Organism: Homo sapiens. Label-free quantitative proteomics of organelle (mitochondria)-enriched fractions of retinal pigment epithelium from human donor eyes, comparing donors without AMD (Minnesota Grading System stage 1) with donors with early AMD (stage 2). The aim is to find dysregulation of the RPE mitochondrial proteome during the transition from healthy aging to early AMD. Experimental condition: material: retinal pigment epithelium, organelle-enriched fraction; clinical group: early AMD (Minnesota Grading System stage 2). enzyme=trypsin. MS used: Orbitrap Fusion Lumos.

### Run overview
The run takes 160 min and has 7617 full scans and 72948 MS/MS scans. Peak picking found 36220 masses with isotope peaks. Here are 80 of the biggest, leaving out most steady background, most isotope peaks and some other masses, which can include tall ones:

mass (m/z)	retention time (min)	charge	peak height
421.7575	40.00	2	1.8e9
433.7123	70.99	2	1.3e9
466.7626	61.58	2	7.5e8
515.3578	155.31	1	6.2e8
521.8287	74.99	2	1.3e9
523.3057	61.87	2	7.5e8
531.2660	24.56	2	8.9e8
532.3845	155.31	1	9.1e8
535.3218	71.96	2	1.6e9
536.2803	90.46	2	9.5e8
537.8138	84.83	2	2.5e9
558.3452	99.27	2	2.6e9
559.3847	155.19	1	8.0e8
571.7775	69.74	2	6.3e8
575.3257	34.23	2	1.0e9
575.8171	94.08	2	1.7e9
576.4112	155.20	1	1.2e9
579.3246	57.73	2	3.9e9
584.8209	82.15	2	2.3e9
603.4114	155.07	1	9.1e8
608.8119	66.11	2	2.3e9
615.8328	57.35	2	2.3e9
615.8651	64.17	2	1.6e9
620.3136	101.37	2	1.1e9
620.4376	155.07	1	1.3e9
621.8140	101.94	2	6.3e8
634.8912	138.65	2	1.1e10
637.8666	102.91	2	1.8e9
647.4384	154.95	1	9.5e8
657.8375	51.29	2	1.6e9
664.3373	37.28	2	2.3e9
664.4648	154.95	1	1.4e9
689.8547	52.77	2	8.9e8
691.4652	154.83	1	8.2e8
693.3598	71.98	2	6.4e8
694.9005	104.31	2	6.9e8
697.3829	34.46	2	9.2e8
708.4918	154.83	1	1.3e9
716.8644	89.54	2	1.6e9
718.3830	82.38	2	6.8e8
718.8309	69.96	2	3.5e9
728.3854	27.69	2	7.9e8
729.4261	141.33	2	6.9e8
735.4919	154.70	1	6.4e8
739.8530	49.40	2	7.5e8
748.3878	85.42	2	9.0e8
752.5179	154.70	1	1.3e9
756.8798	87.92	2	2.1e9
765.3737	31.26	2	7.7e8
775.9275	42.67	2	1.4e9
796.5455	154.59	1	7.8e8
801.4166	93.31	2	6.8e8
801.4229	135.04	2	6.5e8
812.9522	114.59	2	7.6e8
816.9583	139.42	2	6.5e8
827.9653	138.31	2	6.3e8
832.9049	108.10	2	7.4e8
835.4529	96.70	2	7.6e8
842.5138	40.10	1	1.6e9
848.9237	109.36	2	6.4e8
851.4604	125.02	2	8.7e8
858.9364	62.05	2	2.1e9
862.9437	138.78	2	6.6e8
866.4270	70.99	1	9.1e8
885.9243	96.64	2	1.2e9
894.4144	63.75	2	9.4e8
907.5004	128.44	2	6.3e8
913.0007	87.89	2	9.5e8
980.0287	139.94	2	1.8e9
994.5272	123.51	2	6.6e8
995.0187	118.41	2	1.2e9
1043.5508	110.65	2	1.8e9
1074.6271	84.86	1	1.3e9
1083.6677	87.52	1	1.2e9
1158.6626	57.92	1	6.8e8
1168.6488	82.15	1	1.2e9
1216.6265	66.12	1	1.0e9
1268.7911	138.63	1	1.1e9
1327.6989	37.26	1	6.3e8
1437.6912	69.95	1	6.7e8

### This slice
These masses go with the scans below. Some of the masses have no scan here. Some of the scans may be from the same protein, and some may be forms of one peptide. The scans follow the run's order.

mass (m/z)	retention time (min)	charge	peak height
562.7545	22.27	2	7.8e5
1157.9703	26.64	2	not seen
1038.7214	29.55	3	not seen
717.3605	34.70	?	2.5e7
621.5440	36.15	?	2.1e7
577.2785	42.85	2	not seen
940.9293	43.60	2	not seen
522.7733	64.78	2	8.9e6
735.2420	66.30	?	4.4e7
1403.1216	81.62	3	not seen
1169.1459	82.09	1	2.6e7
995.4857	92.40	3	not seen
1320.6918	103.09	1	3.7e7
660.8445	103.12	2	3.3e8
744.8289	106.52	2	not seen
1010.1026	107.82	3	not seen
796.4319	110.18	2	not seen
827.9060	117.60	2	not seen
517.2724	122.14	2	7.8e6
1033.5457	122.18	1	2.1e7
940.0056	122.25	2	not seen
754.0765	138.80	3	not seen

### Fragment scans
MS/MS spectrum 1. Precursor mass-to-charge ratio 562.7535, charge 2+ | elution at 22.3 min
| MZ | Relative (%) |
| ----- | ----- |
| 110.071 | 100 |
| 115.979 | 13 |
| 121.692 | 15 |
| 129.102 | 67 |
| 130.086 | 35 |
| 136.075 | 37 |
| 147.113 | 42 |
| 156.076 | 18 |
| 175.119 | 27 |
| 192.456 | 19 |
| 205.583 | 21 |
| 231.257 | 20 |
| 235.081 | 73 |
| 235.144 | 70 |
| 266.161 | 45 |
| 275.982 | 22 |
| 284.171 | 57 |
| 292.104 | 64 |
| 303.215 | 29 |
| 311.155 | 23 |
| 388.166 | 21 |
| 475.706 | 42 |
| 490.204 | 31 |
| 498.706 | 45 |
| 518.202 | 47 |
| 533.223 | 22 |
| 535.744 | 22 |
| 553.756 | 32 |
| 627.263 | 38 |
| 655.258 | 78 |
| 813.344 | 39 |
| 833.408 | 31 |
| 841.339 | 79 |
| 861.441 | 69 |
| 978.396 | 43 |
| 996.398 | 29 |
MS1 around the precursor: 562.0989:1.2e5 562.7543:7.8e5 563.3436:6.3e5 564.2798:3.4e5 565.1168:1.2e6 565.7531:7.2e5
ID: HN(-17.03)GPEHWHK
Certainty: moderate
Fragment annotation: imm(H) at 110.071, y1-H2O at 129.102, y1-NH3 at 130.086, y1 at 147.113, b2 at 235.081, y2-H2O at 266.161, y2 at 284.171, b3 at 292.104, a5 at 490.204, b5 at 518.202, precursor-H2O^2 at 553.756, a6 at 627.263, b6 at 655.258, a7 at 813.344, y6 at 833.408, b7 at 841.339, b8 at 978.396

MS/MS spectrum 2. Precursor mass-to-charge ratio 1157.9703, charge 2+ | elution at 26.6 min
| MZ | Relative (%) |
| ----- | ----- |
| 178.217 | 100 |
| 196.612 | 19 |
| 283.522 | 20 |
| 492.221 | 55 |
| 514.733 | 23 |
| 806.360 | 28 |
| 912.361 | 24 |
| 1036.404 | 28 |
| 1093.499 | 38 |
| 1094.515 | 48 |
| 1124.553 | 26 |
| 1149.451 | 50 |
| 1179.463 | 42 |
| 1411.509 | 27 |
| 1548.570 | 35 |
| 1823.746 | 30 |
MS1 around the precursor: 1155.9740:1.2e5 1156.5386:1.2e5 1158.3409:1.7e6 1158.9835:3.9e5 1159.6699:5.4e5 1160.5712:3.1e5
ID: LLC(+57.02)ENHHC(+57.02)DSNEWQC(+57.02)ANK
Certainty: high
Fragment annotation: y4 at 492.221, y6 at 806.360, b14^2 at 912.361, precursor-NH3^2 at 1149.451, b9 at 1179.463, y12 at 1548.570

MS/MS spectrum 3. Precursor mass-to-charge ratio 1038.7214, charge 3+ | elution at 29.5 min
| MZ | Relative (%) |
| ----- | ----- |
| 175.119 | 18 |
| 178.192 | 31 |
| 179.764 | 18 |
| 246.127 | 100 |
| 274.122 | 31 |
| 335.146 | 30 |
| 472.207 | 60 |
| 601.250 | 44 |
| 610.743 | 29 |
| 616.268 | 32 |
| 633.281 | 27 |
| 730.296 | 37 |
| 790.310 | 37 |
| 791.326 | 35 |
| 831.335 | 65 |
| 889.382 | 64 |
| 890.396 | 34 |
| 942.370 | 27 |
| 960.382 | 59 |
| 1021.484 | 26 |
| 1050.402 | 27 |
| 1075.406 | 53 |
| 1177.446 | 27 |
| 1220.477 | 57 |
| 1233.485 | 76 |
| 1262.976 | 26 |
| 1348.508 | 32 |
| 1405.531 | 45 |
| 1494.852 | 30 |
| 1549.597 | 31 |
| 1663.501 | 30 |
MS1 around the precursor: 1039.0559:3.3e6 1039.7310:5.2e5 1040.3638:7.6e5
ID: C(+57.02)IYSHEVC(+57.02)NGVDDC(+57.02)GDGTDETEEHC(+57.02)R
Certainty: very high
Fragment annotation: y1 at 175.119, a2 at 246.127, b2 at 274.122, y2 at 335.146, y3 at 472.207, y4 at 601.250, b10^2 at 610.743, y5 at 730.296, b6 at 790.310, y6 at 831.335, b7 at 889.382, y7-H2O at 942.370, y7 at 960.382, y8 at 1075.406, b10 at 1220.477, y10 at 1233.485, y11 at 1348.508, y12 at 1405.531, b13 at 1549.597

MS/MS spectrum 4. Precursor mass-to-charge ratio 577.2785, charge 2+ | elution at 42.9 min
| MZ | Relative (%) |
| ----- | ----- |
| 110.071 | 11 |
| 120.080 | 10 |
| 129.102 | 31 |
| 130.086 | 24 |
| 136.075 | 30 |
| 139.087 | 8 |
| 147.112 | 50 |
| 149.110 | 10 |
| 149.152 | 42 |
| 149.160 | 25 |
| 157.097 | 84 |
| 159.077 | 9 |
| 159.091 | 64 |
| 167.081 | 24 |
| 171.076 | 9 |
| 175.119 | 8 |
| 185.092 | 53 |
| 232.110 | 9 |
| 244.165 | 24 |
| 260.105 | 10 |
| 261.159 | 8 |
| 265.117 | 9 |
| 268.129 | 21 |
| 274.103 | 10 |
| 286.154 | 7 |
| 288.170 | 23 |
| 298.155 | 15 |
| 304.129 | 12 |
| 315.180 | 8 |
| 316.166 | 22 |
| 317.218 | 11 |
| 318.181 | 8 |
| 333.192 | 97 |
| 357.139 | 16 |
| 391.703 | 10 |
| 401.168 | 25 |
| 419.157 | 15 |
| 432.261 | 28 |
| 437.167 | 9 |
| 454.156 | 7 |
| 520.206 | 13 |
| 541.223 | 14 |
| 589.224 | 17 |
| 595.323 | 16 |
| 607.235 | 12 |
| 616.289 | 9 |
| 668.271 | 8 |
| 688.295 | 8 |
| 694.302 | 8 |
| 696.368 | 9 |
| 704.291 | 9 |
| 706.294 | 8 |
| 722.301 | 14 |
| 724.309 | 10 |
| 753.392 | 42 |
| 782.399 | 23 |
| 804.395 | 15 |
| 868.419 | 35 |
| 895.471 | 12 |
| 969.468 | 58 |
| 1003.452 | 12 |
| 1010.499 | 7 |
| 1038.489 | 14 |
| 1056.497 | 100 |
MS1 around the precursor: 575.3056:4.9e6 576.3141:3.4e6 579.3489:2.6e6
ID: PSTDGTYVWK
Certainty: very high
Fragment annotation: y1-H2O at 129.102, y1-NH3 at 130.086, imm(Y) at 136.075, y1 at 147.112, a2 at 157.097, internal GT at 159.077, imm(W) at 159.091, b2-H2O at 167.081, b2 at 185.092, internal TY at 265.117, b3-H2O at 268.129, internal TDG at 274.103, internal VW at 286.154, y2-H2O at 315.180, y2-NH3 at 316.166, y2 at 333.192, b4 at 401.168, y3 at 432.261, internal DGTY at 437.167, b6-H2O at 541.223, y4 at 595.323, a7 at 694.302, y5 at 696.368, b7-H2O at 704.291, b7 at 722.301, y6 at 753.392, y7 at 868.419, y8 at 969.468, y9-H2O at 1038.489, y9 at 1056.497

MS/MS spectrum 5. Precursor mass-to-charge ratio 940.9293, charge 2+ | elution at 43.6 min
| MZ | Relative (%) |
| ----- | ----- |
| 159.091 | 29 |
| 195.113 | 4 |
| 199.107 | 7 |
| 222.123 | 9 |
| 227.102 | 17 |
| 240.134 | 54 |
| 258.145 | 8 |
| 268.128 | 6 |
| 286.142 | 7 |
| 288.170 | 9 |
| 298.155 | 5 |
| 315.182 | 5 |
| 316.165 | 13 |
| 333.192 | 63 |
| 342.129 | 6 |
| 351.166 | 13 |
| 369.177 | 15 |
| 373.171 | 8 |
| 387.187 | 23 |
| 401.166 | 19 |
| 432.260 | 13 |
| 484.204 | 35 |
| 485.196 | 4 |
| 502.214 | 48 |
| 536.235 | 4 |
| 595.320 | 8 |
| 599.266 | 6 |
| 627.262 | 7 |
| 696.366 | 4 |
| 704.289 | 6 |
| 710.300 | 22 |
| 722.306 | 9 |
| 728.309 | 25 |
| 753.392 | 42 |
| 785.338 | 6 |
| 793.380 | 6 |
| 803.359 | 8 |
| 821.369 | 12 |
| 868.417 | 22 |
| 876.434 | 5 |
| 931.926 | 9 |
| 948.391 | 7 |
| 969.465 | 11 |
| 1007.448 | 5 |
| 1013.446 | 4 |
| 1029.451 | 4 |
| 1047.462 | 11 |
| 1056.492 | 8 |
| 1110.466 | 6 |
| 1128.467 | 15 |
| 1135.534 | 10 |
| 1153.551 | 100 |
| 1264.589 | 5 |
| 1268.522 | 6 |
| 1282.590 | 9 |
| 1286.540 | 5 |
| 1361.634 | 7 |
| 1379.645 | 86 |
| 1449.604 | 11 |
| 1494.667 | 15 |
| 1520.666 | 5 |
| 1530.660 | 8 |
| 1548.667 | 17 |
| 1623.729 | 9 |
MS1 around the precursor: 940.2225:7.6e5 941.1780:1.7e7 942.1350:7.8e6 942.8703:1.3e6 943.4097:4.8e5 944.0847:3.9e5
Against scan 4, the neutral mass is about 727.30 Da heavier. Shared peaks include scan 4's y2, y3, y4, y5, y6, y7, y8 and y9. Shifted by that mass: that scan's b4 to 1128.467 (b10 here), b7 to 1449.604 (b13 here).
ID: EKEDPEPSTDGTYVWK
Certainty: very high
Fragment annotation: imm(W) at 159.091, internal PE-CO at 199.107, internal PE at 227.102, b2-H2O at 240.134, b2 at 258.145, internal PST-H2O at 268.128, internal PST at 286.142, y2-H2O at 315.182, y2-NH3 at 316.165, y2 at 333.192, internal EDP at 342.129, b3-H2O at 369.177, internal KED at 373.171, b3 at 387.187, internal PSTD at 401.166, y3 at 432.260, b4-H2O at 484.204, b4 at 502.214, y4 at 595.320, b5 at 599.266, internal PEPSTD at 627.262, y5 at 696.366, b6-H2O at 710.300, b6 at 728.309, y6 at 753.392, y14-H2O^2 at 803.359, y7 at 868.417, precursor-H2O^2 at 931.926, y8 at 969.465, b9 at 1013.446, y9 at 1056.492, b10-H2O at 1110.466, b10 at 1128.467, y10-H2O at 1135.534, y10 at 1153.551, y11-H2O at 1264.589, b12-H2O at 1268.522, y11 at 1282.590, b12 at 1286.540, y12-H2O at 1361.634, y12 at 1379.645, b13 at 1449.604, y13 at 1494.667, a14 at 1520.666, b14-H2O at 1530.660, b14 at 1548.667, y14 at 1623.729

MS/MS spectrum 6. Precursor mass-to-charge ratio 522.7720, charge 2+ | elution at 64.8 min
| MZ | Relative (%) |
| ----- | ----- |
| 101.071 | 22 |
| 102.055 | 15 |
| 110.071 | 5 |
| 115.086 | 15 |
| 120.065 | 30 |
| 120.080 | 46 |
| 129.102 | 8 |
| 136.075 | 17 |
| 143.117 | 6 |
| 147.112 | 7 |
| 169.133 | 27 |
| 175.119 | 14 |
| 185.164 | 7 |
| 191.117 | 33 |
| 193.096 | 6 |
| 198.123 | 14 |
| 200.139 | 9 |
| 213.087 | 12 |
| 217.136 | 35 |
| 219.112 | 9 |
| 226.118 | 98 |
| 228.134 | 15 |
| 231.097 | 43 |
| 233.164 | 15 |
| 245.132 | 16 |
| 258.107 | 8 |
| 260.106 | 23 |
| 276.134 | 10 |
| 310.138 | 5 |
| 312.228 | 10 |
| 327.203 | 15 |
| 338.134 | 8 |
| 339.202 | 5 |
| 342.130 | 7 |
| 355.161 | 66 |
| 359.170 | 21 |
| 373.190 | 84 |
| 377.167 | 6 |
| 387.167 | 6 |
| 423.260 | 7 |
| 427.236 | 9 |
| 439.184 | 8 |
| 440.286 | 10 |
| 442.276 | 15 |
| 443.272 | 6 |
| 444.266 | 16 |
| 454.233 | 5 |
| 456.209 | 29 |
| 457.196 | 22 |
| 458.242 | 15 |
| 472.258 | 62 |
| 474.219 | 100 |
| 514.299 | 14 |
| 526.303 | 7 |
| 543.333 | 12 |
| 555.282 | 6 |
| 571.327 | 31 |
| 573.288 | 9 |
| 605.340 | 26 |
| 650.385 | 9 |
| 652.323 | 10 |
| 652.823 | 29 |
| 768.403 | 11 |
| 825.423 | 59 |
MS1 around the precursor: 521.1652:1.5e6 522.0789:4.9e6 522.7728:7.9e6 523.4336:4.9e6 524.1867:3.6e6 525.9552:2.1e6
ID: LMQVVPQET
Certainty: very high
Fragment annotation: imm(Q) at 101.071, y1-H2O at 102.055, y1 at 120.065, a2 at 217.136, y2-H2O at 231.097, b2 at 245.132, internal QVV at 327.203, internal PQE at 355.161, b3 at 373.190, y3 at 377.167, a4 at 444.266, y4-H2O at 456.209, y4-NH3 at 457.196, internal MQVV at 458.242, b4 at 472.258, y4 at 474.219, a5 at 543.333, y5-H2O at 555.282, b5 at 571.327, y5 at 573.288
Apparently also in the isolation window: AFGYYGPLR (2+), giving y1 at 175.119, b2 at 219.112, b3 at 276.134, y4 at 442.276, y5 at 605.340, y6 at 768.403, y7 at 825.423

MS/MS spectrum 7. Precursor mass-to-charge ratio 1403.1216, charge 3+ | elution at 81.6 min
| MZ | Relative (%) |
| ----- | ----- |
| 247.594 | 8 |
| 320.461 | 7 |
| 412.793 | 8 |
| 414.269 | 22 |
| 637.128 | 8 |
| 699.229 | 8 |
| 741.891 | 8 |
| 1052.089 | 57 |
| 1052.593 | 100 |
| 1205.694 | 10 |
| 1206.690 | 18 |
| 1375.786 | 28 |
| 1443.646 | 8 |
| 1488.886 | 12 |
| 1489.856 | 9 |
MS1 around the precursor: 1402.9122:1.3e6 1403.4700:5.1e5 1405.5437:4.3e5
ID: unidentified

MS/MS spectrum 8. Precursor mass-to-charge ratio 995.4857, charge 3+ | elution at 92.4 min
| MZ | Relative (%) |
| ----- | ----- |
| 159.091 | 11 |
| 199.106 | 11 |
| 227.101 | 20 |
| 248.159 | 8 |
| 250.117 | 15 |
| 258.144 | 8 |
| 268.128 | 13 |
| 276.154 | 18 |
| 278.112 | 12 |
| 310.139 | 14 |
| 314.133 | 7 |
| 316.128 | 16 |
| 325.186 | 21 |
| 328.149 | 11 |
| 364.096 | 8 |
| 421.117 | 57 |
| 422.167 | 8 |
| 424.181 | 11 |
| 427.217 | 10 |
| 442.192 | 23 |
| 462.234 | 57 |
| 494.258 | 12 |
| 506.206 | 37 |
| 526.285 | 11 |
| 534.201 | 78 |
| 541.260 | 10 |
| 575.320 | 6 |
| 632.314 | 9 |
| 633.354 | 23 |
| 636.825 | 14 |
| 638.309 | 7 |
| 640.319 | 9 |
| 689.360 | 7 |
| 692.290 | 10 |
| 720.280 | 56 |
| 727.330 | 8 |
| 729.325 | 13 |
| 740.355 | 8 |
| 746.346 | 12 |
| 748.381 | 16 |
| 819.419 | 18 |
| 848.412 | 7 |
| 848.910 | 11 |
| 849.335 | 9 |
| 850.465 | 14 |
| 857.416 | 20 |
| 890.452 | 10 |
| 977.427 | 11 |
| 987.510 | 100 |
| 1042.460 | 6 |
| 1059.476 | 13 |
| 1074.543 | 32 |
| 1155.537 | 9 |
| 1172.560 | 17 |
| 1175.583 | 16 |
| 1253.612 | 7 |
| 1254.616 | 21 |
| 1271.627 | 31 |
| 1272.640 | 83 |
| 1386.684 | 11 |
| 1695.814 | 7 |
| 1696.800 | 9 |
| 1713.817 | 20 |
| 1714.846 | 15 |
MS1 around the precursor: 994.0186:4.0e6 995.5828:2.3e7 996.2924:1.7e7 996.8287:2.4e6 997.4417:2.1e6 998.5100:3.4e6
ID: NYGSPINPSEIVPETNPTSPAADGTQVTK
Certainty: very high
Fragment annotation: internal PT at 199.106, internal PE at 227.101, y2 at 248.159, a2 at 250.117, b2 at 278.112, internal PET-H2O at 310.139, internal PSE at 314.133, internal PIN at 325.186, internal PET at 328.149, b4 at 422.167, internal PSEI at 427.217, internal PETN at 442.192, y10^2 at 494.258, internal PSEIV at 526.285, y6 at 633.354, y13^2 at 636.825, internal PINPSE at 638.309, b7-NH3 at 729.325, b7 at 746.346, y7 at 748.381, y8 at 819.419, y17-H2O^2 at 848.412, y17-NH3^2 at 848.910, y17^2 at 857.416, y9 at 890.452, y10 at 987.510, b10 at 1059.476, y11 at 1074.543, b11-NH3 at 1155.537, b11 at 1172.560, y12 at 1175.583, b12-H2O at 1253.612, b12 at 1271.627, y13 at 1272.640, y14 at 1386.684, y17-NH3 at 1696.800, y17 at 1713.817

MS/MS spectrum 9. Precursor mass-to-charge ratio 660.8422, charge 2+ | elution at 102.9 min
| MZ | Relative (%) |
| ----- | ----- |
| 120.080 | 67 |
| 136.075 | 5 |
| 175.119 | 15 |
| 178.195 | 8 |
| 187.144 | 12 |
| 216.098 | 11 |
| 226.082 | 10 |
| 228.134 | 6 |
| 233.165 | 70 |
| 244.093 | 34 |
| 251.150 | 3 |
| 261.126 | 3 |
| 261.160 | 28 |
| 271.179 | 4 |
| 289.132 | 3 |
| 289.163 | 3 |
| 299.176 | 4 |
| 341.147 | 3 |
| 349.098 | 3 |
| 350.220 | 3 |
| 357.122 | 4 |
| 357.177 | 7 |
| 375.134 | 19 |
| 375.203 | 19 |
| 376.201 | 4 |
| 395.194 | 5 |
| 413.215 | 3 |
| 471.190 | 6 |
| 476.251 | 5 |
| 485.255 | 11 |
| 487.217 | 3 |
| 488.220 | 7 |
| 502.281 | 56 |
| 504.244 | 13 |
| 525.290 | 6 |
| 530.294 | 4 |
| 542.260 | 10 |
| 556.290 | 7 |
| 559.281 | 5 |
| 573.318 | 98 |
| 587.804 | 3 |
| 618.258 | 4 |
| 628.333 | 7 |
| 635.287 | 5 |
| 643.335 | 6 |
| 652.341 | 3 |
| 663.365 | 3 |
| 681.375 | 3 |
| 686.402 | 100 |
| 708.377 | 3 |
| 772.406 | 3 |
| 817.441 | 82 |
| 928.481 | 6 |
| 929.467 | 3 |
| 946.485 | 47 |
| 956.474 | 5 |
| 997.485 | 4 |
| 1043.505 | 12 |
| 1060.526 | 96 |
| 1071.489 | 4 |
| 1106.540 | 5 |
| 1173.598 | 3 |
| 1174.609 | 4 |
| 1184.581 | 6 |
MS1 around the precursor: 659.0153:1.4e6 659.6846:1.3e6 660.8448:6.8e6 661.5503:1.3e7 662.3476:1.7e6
ID: FLNEMIAPVMR
Certainty: very high
Fragment annotation: imm(F) at 120.080, y1 at 175.119, internal NE-CO at 216.098, internal NE-H2O at 226.082, internal LN at 228.134, a2 at 233.165, internal NE at 244.093, b2 at 261.160, y2-NH3 at 289.132, internal NEM-H2O at 357.122, internal LNE at 357.177, internal NEM at 375.134, b3 at 375.203, a4 at 476.251, y4-NH3 at 485.255, b4-NH3 at 487.217, internal LNEM at 488.220, y4 at 502.281, b4 at 504.244, y5-NH3 at 556.290, y5 at 573.318, b5-NH3 at 618.258, b5 at 635.287, y6 at 686.402, y7 at 817.441, y8-H2O at 928.481, y8 at 946.485, y9-NH3 at 1043.505, y9 at 1060.526

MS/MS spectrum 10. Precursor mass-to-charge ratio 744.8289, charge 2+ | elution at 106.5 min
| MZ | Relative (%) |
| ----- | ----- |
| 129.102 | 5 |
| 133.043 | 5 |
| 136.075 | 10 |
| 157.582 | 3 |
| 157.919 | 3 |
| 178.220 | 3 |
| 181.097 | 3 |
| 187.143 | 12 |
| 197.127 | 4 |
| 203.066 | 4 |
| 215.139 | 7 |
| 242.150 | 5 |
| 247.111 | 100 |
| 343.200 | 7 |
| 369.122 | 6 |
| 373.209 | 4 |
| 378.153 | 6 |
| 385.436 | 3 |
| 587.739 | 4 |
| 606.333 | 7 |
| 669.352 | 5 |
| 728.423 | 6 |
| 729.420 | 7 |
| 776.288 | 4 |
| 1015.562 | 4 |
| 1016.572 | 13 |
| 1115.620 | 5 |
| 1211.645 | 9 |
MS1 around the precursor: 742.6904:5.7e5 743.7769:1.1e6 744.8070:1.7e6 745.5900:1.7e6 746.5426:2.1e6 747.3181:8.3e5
ID: TLQLSGSTYC(+57.02)MPM
Certainty: moderate
Fragment annotation: imm(C(cam)) at 133.043, imm(Y) at 136.075, a2 at 187.143, b2-H2O at 197.127, b2 at 215.139, internal LQ at 242.150, y2 at 247.111, b3 at 343.200, y3 at 378.153, b7-H2O at 669.352

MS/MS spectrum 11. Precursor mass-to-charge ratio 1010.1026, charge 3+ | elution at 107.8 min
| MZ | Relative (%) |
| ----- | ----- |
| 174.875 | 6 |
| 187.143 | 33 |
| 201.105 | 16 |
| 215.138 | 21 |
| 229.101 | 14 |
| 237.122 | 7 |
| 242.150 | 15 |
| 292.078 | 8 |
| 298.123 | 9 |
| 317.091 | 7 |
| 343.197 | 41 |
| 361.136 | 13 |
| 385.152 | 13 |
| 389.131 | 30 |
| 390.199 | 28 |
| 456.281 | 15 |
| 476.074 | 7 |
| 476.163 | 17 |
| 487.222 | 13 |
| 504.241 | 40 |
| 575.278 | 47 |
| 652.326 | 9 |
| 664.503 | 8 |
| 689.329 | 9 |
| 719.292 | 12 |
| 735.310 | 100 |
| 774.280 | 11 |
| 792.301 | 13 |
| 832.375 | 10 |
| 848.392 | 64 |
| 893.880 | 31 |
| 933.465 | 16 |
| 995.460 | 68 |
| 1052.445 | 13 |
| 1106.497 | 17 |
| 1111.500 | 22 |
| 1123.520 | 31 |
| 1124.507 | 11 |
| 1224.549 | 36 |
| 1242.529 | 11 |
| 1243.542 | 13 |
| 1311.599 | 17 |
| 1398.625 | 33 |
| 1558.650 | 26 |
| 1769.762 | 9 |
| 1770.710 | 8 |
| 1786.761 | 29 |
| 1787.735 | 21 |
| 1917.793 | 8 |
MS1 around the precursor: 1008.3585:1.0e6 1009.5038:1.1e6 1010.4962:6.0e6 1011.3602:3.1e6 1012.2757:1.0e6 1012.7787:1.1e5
ID: TLQLSGSTYC(+57.02)MPMC(+57.02)SSTQFLC(+57.02)ANNEK
Certainty: very high
Fragment annotation: a2 at 187.143, internal MP-CO at 201.105, b2 at 215.138, internal MP at 229.101, internal LQ at 242.150, internal C(+57.02)M at 292.078, b3 at 343.197, internal C(+57.02)MP at 389.131, y3 at 390.199, b4 at 456.281, internal PMC(+57.02)S at 476.163, y4 at 504.241, y5 at 575.278, y6 at 735.310, y7 at 848.392, y15^2 at 893.880, b9-H2O at 933.465, y8 at 995.460, y9-NH3 at 1106.497, b10 at 1111.500, y9 at 1123.520, y11 at 1311.599, y12 at 1398.625, y13 at 1558.650, y15 at 1786.761, y16 at 1917.793

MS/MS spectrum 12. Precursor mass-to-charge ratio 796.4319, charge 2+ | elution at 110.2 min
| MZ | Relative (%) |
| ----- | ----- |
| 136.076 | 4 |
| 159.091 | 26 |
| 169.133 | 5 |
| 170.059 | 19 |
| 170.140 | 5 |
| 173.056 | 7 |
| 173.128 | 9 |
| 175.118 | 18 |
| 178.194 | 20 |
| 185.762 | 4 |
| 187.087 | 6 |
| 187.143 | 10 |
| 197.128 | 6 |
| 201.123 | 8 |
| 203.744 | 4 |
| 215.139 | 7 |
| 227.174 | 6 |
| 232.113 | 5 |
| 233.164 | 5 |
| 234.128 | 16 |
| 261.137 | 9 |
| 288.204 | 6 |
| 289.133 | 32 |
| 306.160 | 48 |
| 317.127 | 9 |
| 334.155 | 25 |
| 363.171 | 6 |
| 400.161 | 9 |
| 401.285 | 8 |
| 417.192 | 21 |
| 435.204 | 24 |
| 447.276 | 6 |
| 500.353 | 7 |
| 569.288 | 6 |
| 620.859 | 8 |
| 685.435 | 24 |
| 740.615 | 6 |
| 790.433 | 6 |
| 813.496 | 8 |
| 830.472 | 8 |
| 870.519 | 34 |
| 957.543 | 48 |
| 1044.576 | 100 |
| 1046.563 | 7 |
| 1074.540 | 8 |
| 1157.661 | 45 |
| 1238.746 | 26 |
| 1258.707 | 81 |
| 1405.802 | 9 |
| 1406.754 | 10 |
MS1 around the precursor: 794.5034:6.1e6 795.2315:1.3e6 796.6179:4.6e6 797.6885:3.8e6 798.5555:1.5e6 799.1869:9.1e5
ID: WFTLSSGQGQVLLR
Certainty: very high
Fragment annotation: imm(W) at 159.091, internal LS-CO at 173.128, y1 at 175.118, internal TL-CO at 187.143, internal TL-H2O at 197.128, internal LS at 201.123, internal TL at 215.139, internal LL at 227.174, y2 at 288.204, a2 at 306.160, b2 at 334.155, y3 at 401.285, b3-H2O at 417.192, b3 at 435.204, y4 at 500.353, y12-H2O^2 at 620.859, y6 at 685.435, y7 at 813.496, y8 at 870.519, y9 at 957.543, y10 at 1044.576, y11 at 1157.661, y12 at 1258.707, y13 at 1405.802

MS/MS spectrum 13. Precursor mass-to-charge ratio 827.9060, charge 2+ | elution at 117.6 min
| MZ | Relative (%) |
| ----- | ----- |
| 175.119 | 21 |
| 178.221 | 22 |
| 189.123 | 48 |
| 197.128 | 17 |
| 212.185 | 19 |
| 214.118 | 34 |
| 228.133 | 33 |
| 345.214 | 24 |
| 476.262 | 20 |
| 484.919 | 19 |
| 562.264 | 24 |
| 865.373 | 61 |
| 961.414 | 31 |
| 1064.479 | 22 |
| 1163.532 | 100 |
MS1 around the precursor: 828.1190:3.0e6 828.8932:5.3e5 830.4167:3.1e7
ID: VNYGQSTDINAFVGAV
Certainty: high
Fragment annotation: y2 at 189.123, b2 at 214.118, y3-H2O at 228.133, y4 at 345.214, b5 at 562.264, b8 at 865.373, b9-NH3 at 961.414, b11 at 1163.532

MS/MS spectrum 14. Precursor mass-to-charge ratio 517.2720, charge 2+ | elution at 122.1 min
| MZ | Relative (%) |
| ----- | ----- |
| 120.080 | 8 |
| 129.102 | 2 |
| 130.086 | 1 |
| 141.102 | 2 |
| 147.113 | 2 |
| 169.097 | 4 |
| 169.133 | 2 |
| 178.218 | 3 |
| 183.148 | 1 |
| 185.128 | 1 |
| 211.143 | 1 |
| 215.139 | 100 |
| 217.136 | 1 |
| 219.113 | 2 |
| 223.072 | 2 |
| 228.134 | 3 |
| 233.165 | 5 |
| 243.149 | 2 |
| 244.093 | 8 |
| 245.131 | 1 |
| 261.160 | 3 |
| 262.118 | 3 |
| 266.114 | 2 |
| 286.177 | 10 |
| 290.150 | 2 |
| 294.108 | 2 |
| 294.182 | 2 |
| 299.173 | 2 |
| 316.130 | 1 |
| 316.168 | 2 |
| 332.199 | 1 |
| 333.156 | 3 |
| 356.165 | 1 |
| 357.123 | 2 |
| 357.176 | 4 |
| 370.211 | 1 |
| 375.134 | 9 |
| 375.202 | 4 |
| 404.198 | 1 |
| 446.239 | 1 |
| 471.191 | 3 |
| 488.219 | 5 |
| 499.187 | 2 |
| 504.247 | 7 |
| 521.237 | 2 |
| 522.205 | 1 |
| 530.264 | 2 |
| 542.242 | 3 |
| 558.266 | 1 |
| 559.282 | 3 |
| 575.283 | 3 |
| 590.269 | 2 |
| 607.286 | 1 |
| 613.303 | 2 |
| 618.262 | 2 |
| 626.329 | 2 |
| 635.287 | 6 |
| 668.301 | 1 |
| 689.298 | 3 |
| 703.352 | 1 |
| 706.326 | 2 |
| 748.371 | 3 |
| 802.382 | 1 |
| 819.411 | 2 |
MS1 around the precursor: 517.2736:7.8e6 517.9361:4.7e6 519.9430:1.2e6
Compared with scan 9, the neutral mass is about 287.14 Da lighter. The peaks in common include scan 9's b2, b3, b4 and b5. Shifted by that mass: scan 9's y4 to 215.139 (y2 here), y5 to 286.177 (y3 here).
ID: FLNEMIAPV
Certainty: very high
Fragment annotation: imm(F) at 120.080, internal AP-CO at 141.102, internal AP at 169.097, internal IA at 185.128, y2 at 215.139, internal MI-CO at 217.136, internal LN at 228.134, a2 at 233.165, b2-H2O at 243.149, internal NE at 244.093, internal MI at 245.131, b2 at 261.160, y3 at 286.177, internal MIA at 316.168, internal NEM-H2O at 357.123, internal LNE at 357.176, internal NEM at 375.134, b3 at 375.202, internal LNEM at 488.219, b4 at 504.247, b5-NH3 at 618.262, b5 at 635.287, b6 at 748.371, b7-NH3 at 802.382, b7 at 819.411

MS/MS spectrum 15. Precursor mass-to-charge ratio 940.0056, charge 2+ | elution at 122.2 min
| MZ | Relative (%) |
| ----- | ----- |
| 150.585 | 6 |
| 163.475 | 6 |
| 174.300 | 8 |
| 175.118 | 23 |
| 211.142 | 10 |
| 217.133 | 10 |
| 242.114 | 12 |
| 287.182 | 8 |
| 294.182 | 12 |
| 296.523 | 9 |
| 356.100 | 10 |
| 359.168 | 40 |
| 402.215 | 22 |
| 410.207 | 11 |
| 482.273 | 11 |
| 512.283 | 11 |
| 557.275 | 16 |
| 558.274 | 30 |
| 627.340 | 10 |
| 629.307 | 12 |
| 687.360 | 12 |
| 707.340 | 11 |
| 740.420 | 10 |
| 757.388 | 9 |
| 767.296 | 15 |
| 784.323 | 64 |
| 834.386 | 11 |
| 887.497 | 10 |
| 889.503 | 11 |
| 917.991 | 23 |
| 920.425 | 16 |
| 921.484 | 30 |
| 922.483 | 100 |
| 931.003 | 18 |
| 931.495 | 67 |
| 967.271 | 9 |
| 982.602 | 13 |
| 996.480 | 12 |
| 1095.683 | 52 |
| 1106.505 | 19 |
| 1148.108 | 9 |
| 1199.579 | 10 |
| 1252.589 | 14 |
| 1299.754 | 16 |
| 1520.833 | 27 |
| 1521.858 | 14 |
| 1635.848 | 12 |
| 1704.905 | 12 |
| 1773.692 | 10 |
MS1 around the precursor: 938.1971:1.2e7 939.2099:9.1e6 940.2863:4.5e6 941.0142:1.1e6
ID: RSDFYDIVLVATPLNR
Certainty: high
Fragment annotation: y1 at 175.118, internal PL at 211.142, b3 at 359.168, y4-NH3 at 482.273, b6-NH3 at 767.296, b6 at 784.323, precursor-H2O^2 at 931.003, precursor-NH3^2 at 931.495, y9 at 982.602, b8 at 996.480, y10 at 1095.683, y13 at 1520.833, y14 at 1635.848, b15 at 1704.905

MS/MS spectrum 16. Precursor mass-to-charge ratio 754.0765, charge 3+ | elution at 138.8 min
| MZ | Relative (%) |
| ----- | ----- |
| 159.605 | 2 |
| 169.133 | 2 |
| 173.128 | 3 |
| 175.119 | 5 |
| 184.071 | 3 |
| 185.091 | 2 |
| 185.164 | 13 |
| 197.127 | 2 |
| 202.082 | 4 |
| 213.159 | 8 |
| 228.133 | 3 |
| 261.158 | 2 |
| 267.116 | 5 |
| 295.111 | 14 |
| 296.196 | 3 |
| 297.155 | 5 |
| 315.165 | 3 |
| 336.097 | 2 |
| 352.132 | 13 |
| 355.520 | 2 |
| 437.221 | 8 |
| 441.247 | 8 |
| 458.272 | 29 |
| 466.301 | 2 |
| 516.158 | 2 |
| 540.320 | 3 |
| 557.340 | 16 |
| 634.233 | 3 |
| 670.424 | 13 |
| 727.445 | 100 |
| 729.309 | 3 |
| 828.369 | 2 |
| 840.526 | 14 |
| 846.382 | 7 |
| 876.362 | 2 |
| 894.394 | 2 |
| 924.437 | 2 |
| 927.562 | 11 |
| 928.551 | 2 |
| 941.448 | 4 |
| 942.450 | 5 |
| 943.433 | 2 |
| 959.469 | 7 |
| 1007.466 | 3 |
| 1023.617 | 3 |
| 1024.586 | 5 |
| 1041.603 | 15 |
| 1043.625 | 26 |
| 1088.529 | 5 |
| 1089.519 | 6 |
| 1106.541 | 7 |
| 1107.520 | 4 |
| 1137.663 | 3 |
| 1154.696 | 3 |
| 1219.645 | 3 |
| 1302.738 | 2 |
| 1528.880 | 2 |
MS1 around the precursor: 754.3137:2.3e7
ID: VLTTDNSDLFINSIGIVPSVR
Certainty: very high
Fragment annotation: internal VP-CO at 169.133, y1 at 175.119, internal NS-H2O at 184.071, internal PS at 185.091, a2 at 185.164, internal VP at 197.127, internal NS at 202.082, b2 at 213.159, internal IN at 228.133, internal LF at 261.158, b3-H2O at 296.196, internal INS-H2O at 297.155, internal INS at 315.165, y4-NH3 at 441.247, y4 at 458.272, y5 at 557.340, y6 at 670.424, y7 at 727.445, b8-H2O at 828.369, y8 at 840.526, b8 at 846.382, y9 at 927.562, b9-H2O at 941.448, b9 at 959.469, y10-NH3 at 1024.586, y10 at 1041.603, b10-H2O at 1088.529, b10 at 1106.541, y11-NH3 at 1137.663, y11 at 1154.696

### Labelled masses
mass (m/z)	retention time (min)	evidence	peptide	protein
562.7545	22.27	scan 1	HN(-17.03)GPEHWHK (uncertain)	CA2, if the peptide is right
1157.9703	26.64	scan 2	LLC(+57.02)ENHHC(+57.02)DSNEWQC(+57.02)ANK	LRP2
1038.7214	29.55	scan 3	C(+57.02)IYSHEVC(+57.02)NGVDDC(+57.02)GDGTDETEEHC(+57.02)R	LRP2
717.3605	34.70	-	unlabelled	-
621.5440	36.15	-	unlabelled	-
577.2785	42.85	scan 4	PSTDGTYVWK	PCYOX1
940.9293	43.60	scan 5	EKEDPEPSTDGTYVWK	PCYOX1
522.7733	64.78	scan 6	LMQVVPQET	SLC7A5
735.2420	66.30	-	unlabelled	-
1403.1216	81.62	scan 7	unlabelled	-
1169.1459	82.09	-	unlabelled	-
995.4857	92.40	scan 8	NYGSPINPSEIVPETNPTSPAADGTQVTK	LRP2
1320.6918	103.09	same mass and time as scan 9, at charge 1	FLNEMIAPVMR	PCYOX1
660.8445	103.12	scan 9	FLNEMIAPVMR	PCYOX1
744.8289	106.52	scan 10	TLQLSGSTYC(+57.02)MPM (uncertain)	LRP2, if the peptide is right
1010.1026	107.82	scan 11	TLQLSGSTYC(+57.02)MPMC(+57.02)SSTQFLC(+57.02)ANNEK	LRP2
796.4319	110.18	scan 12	WFTLSSGQGQVLLR	ESYT1
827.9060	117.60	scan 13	VNYGQSTDINAFVGAV	PCYOX1
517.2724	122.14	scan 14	FLNEMIAPV	PCYOX1
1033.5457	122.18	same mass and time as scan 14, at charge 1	FLNEMIAPV	PCYOX1
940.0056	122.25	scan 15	RSDFYDIVLVATPLNR	PCYOX1
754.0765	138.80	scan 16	VLTTDNSDLFINSIGIVPSVR	PCYOX1

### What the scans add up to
- Scans 2, 3, 8 and 11: 4 peptides of Low-density lipoprotein receptor-related protein 2 (LRP2, P98164). These scans cover residues 3499-3524, 3587-3604, 3896-3921 and 4551-4579 of its 4655 residues. Scan 10 may belong here too.
- Scans 4, 5, 9, 13, 14, 15 and 16: 7 peptides of Prenylcysteine oxidase 1 (PCYOX1, Q9UHG3). These scans cover residues 212-238, 304-319 and 370-406 of its 505 residues.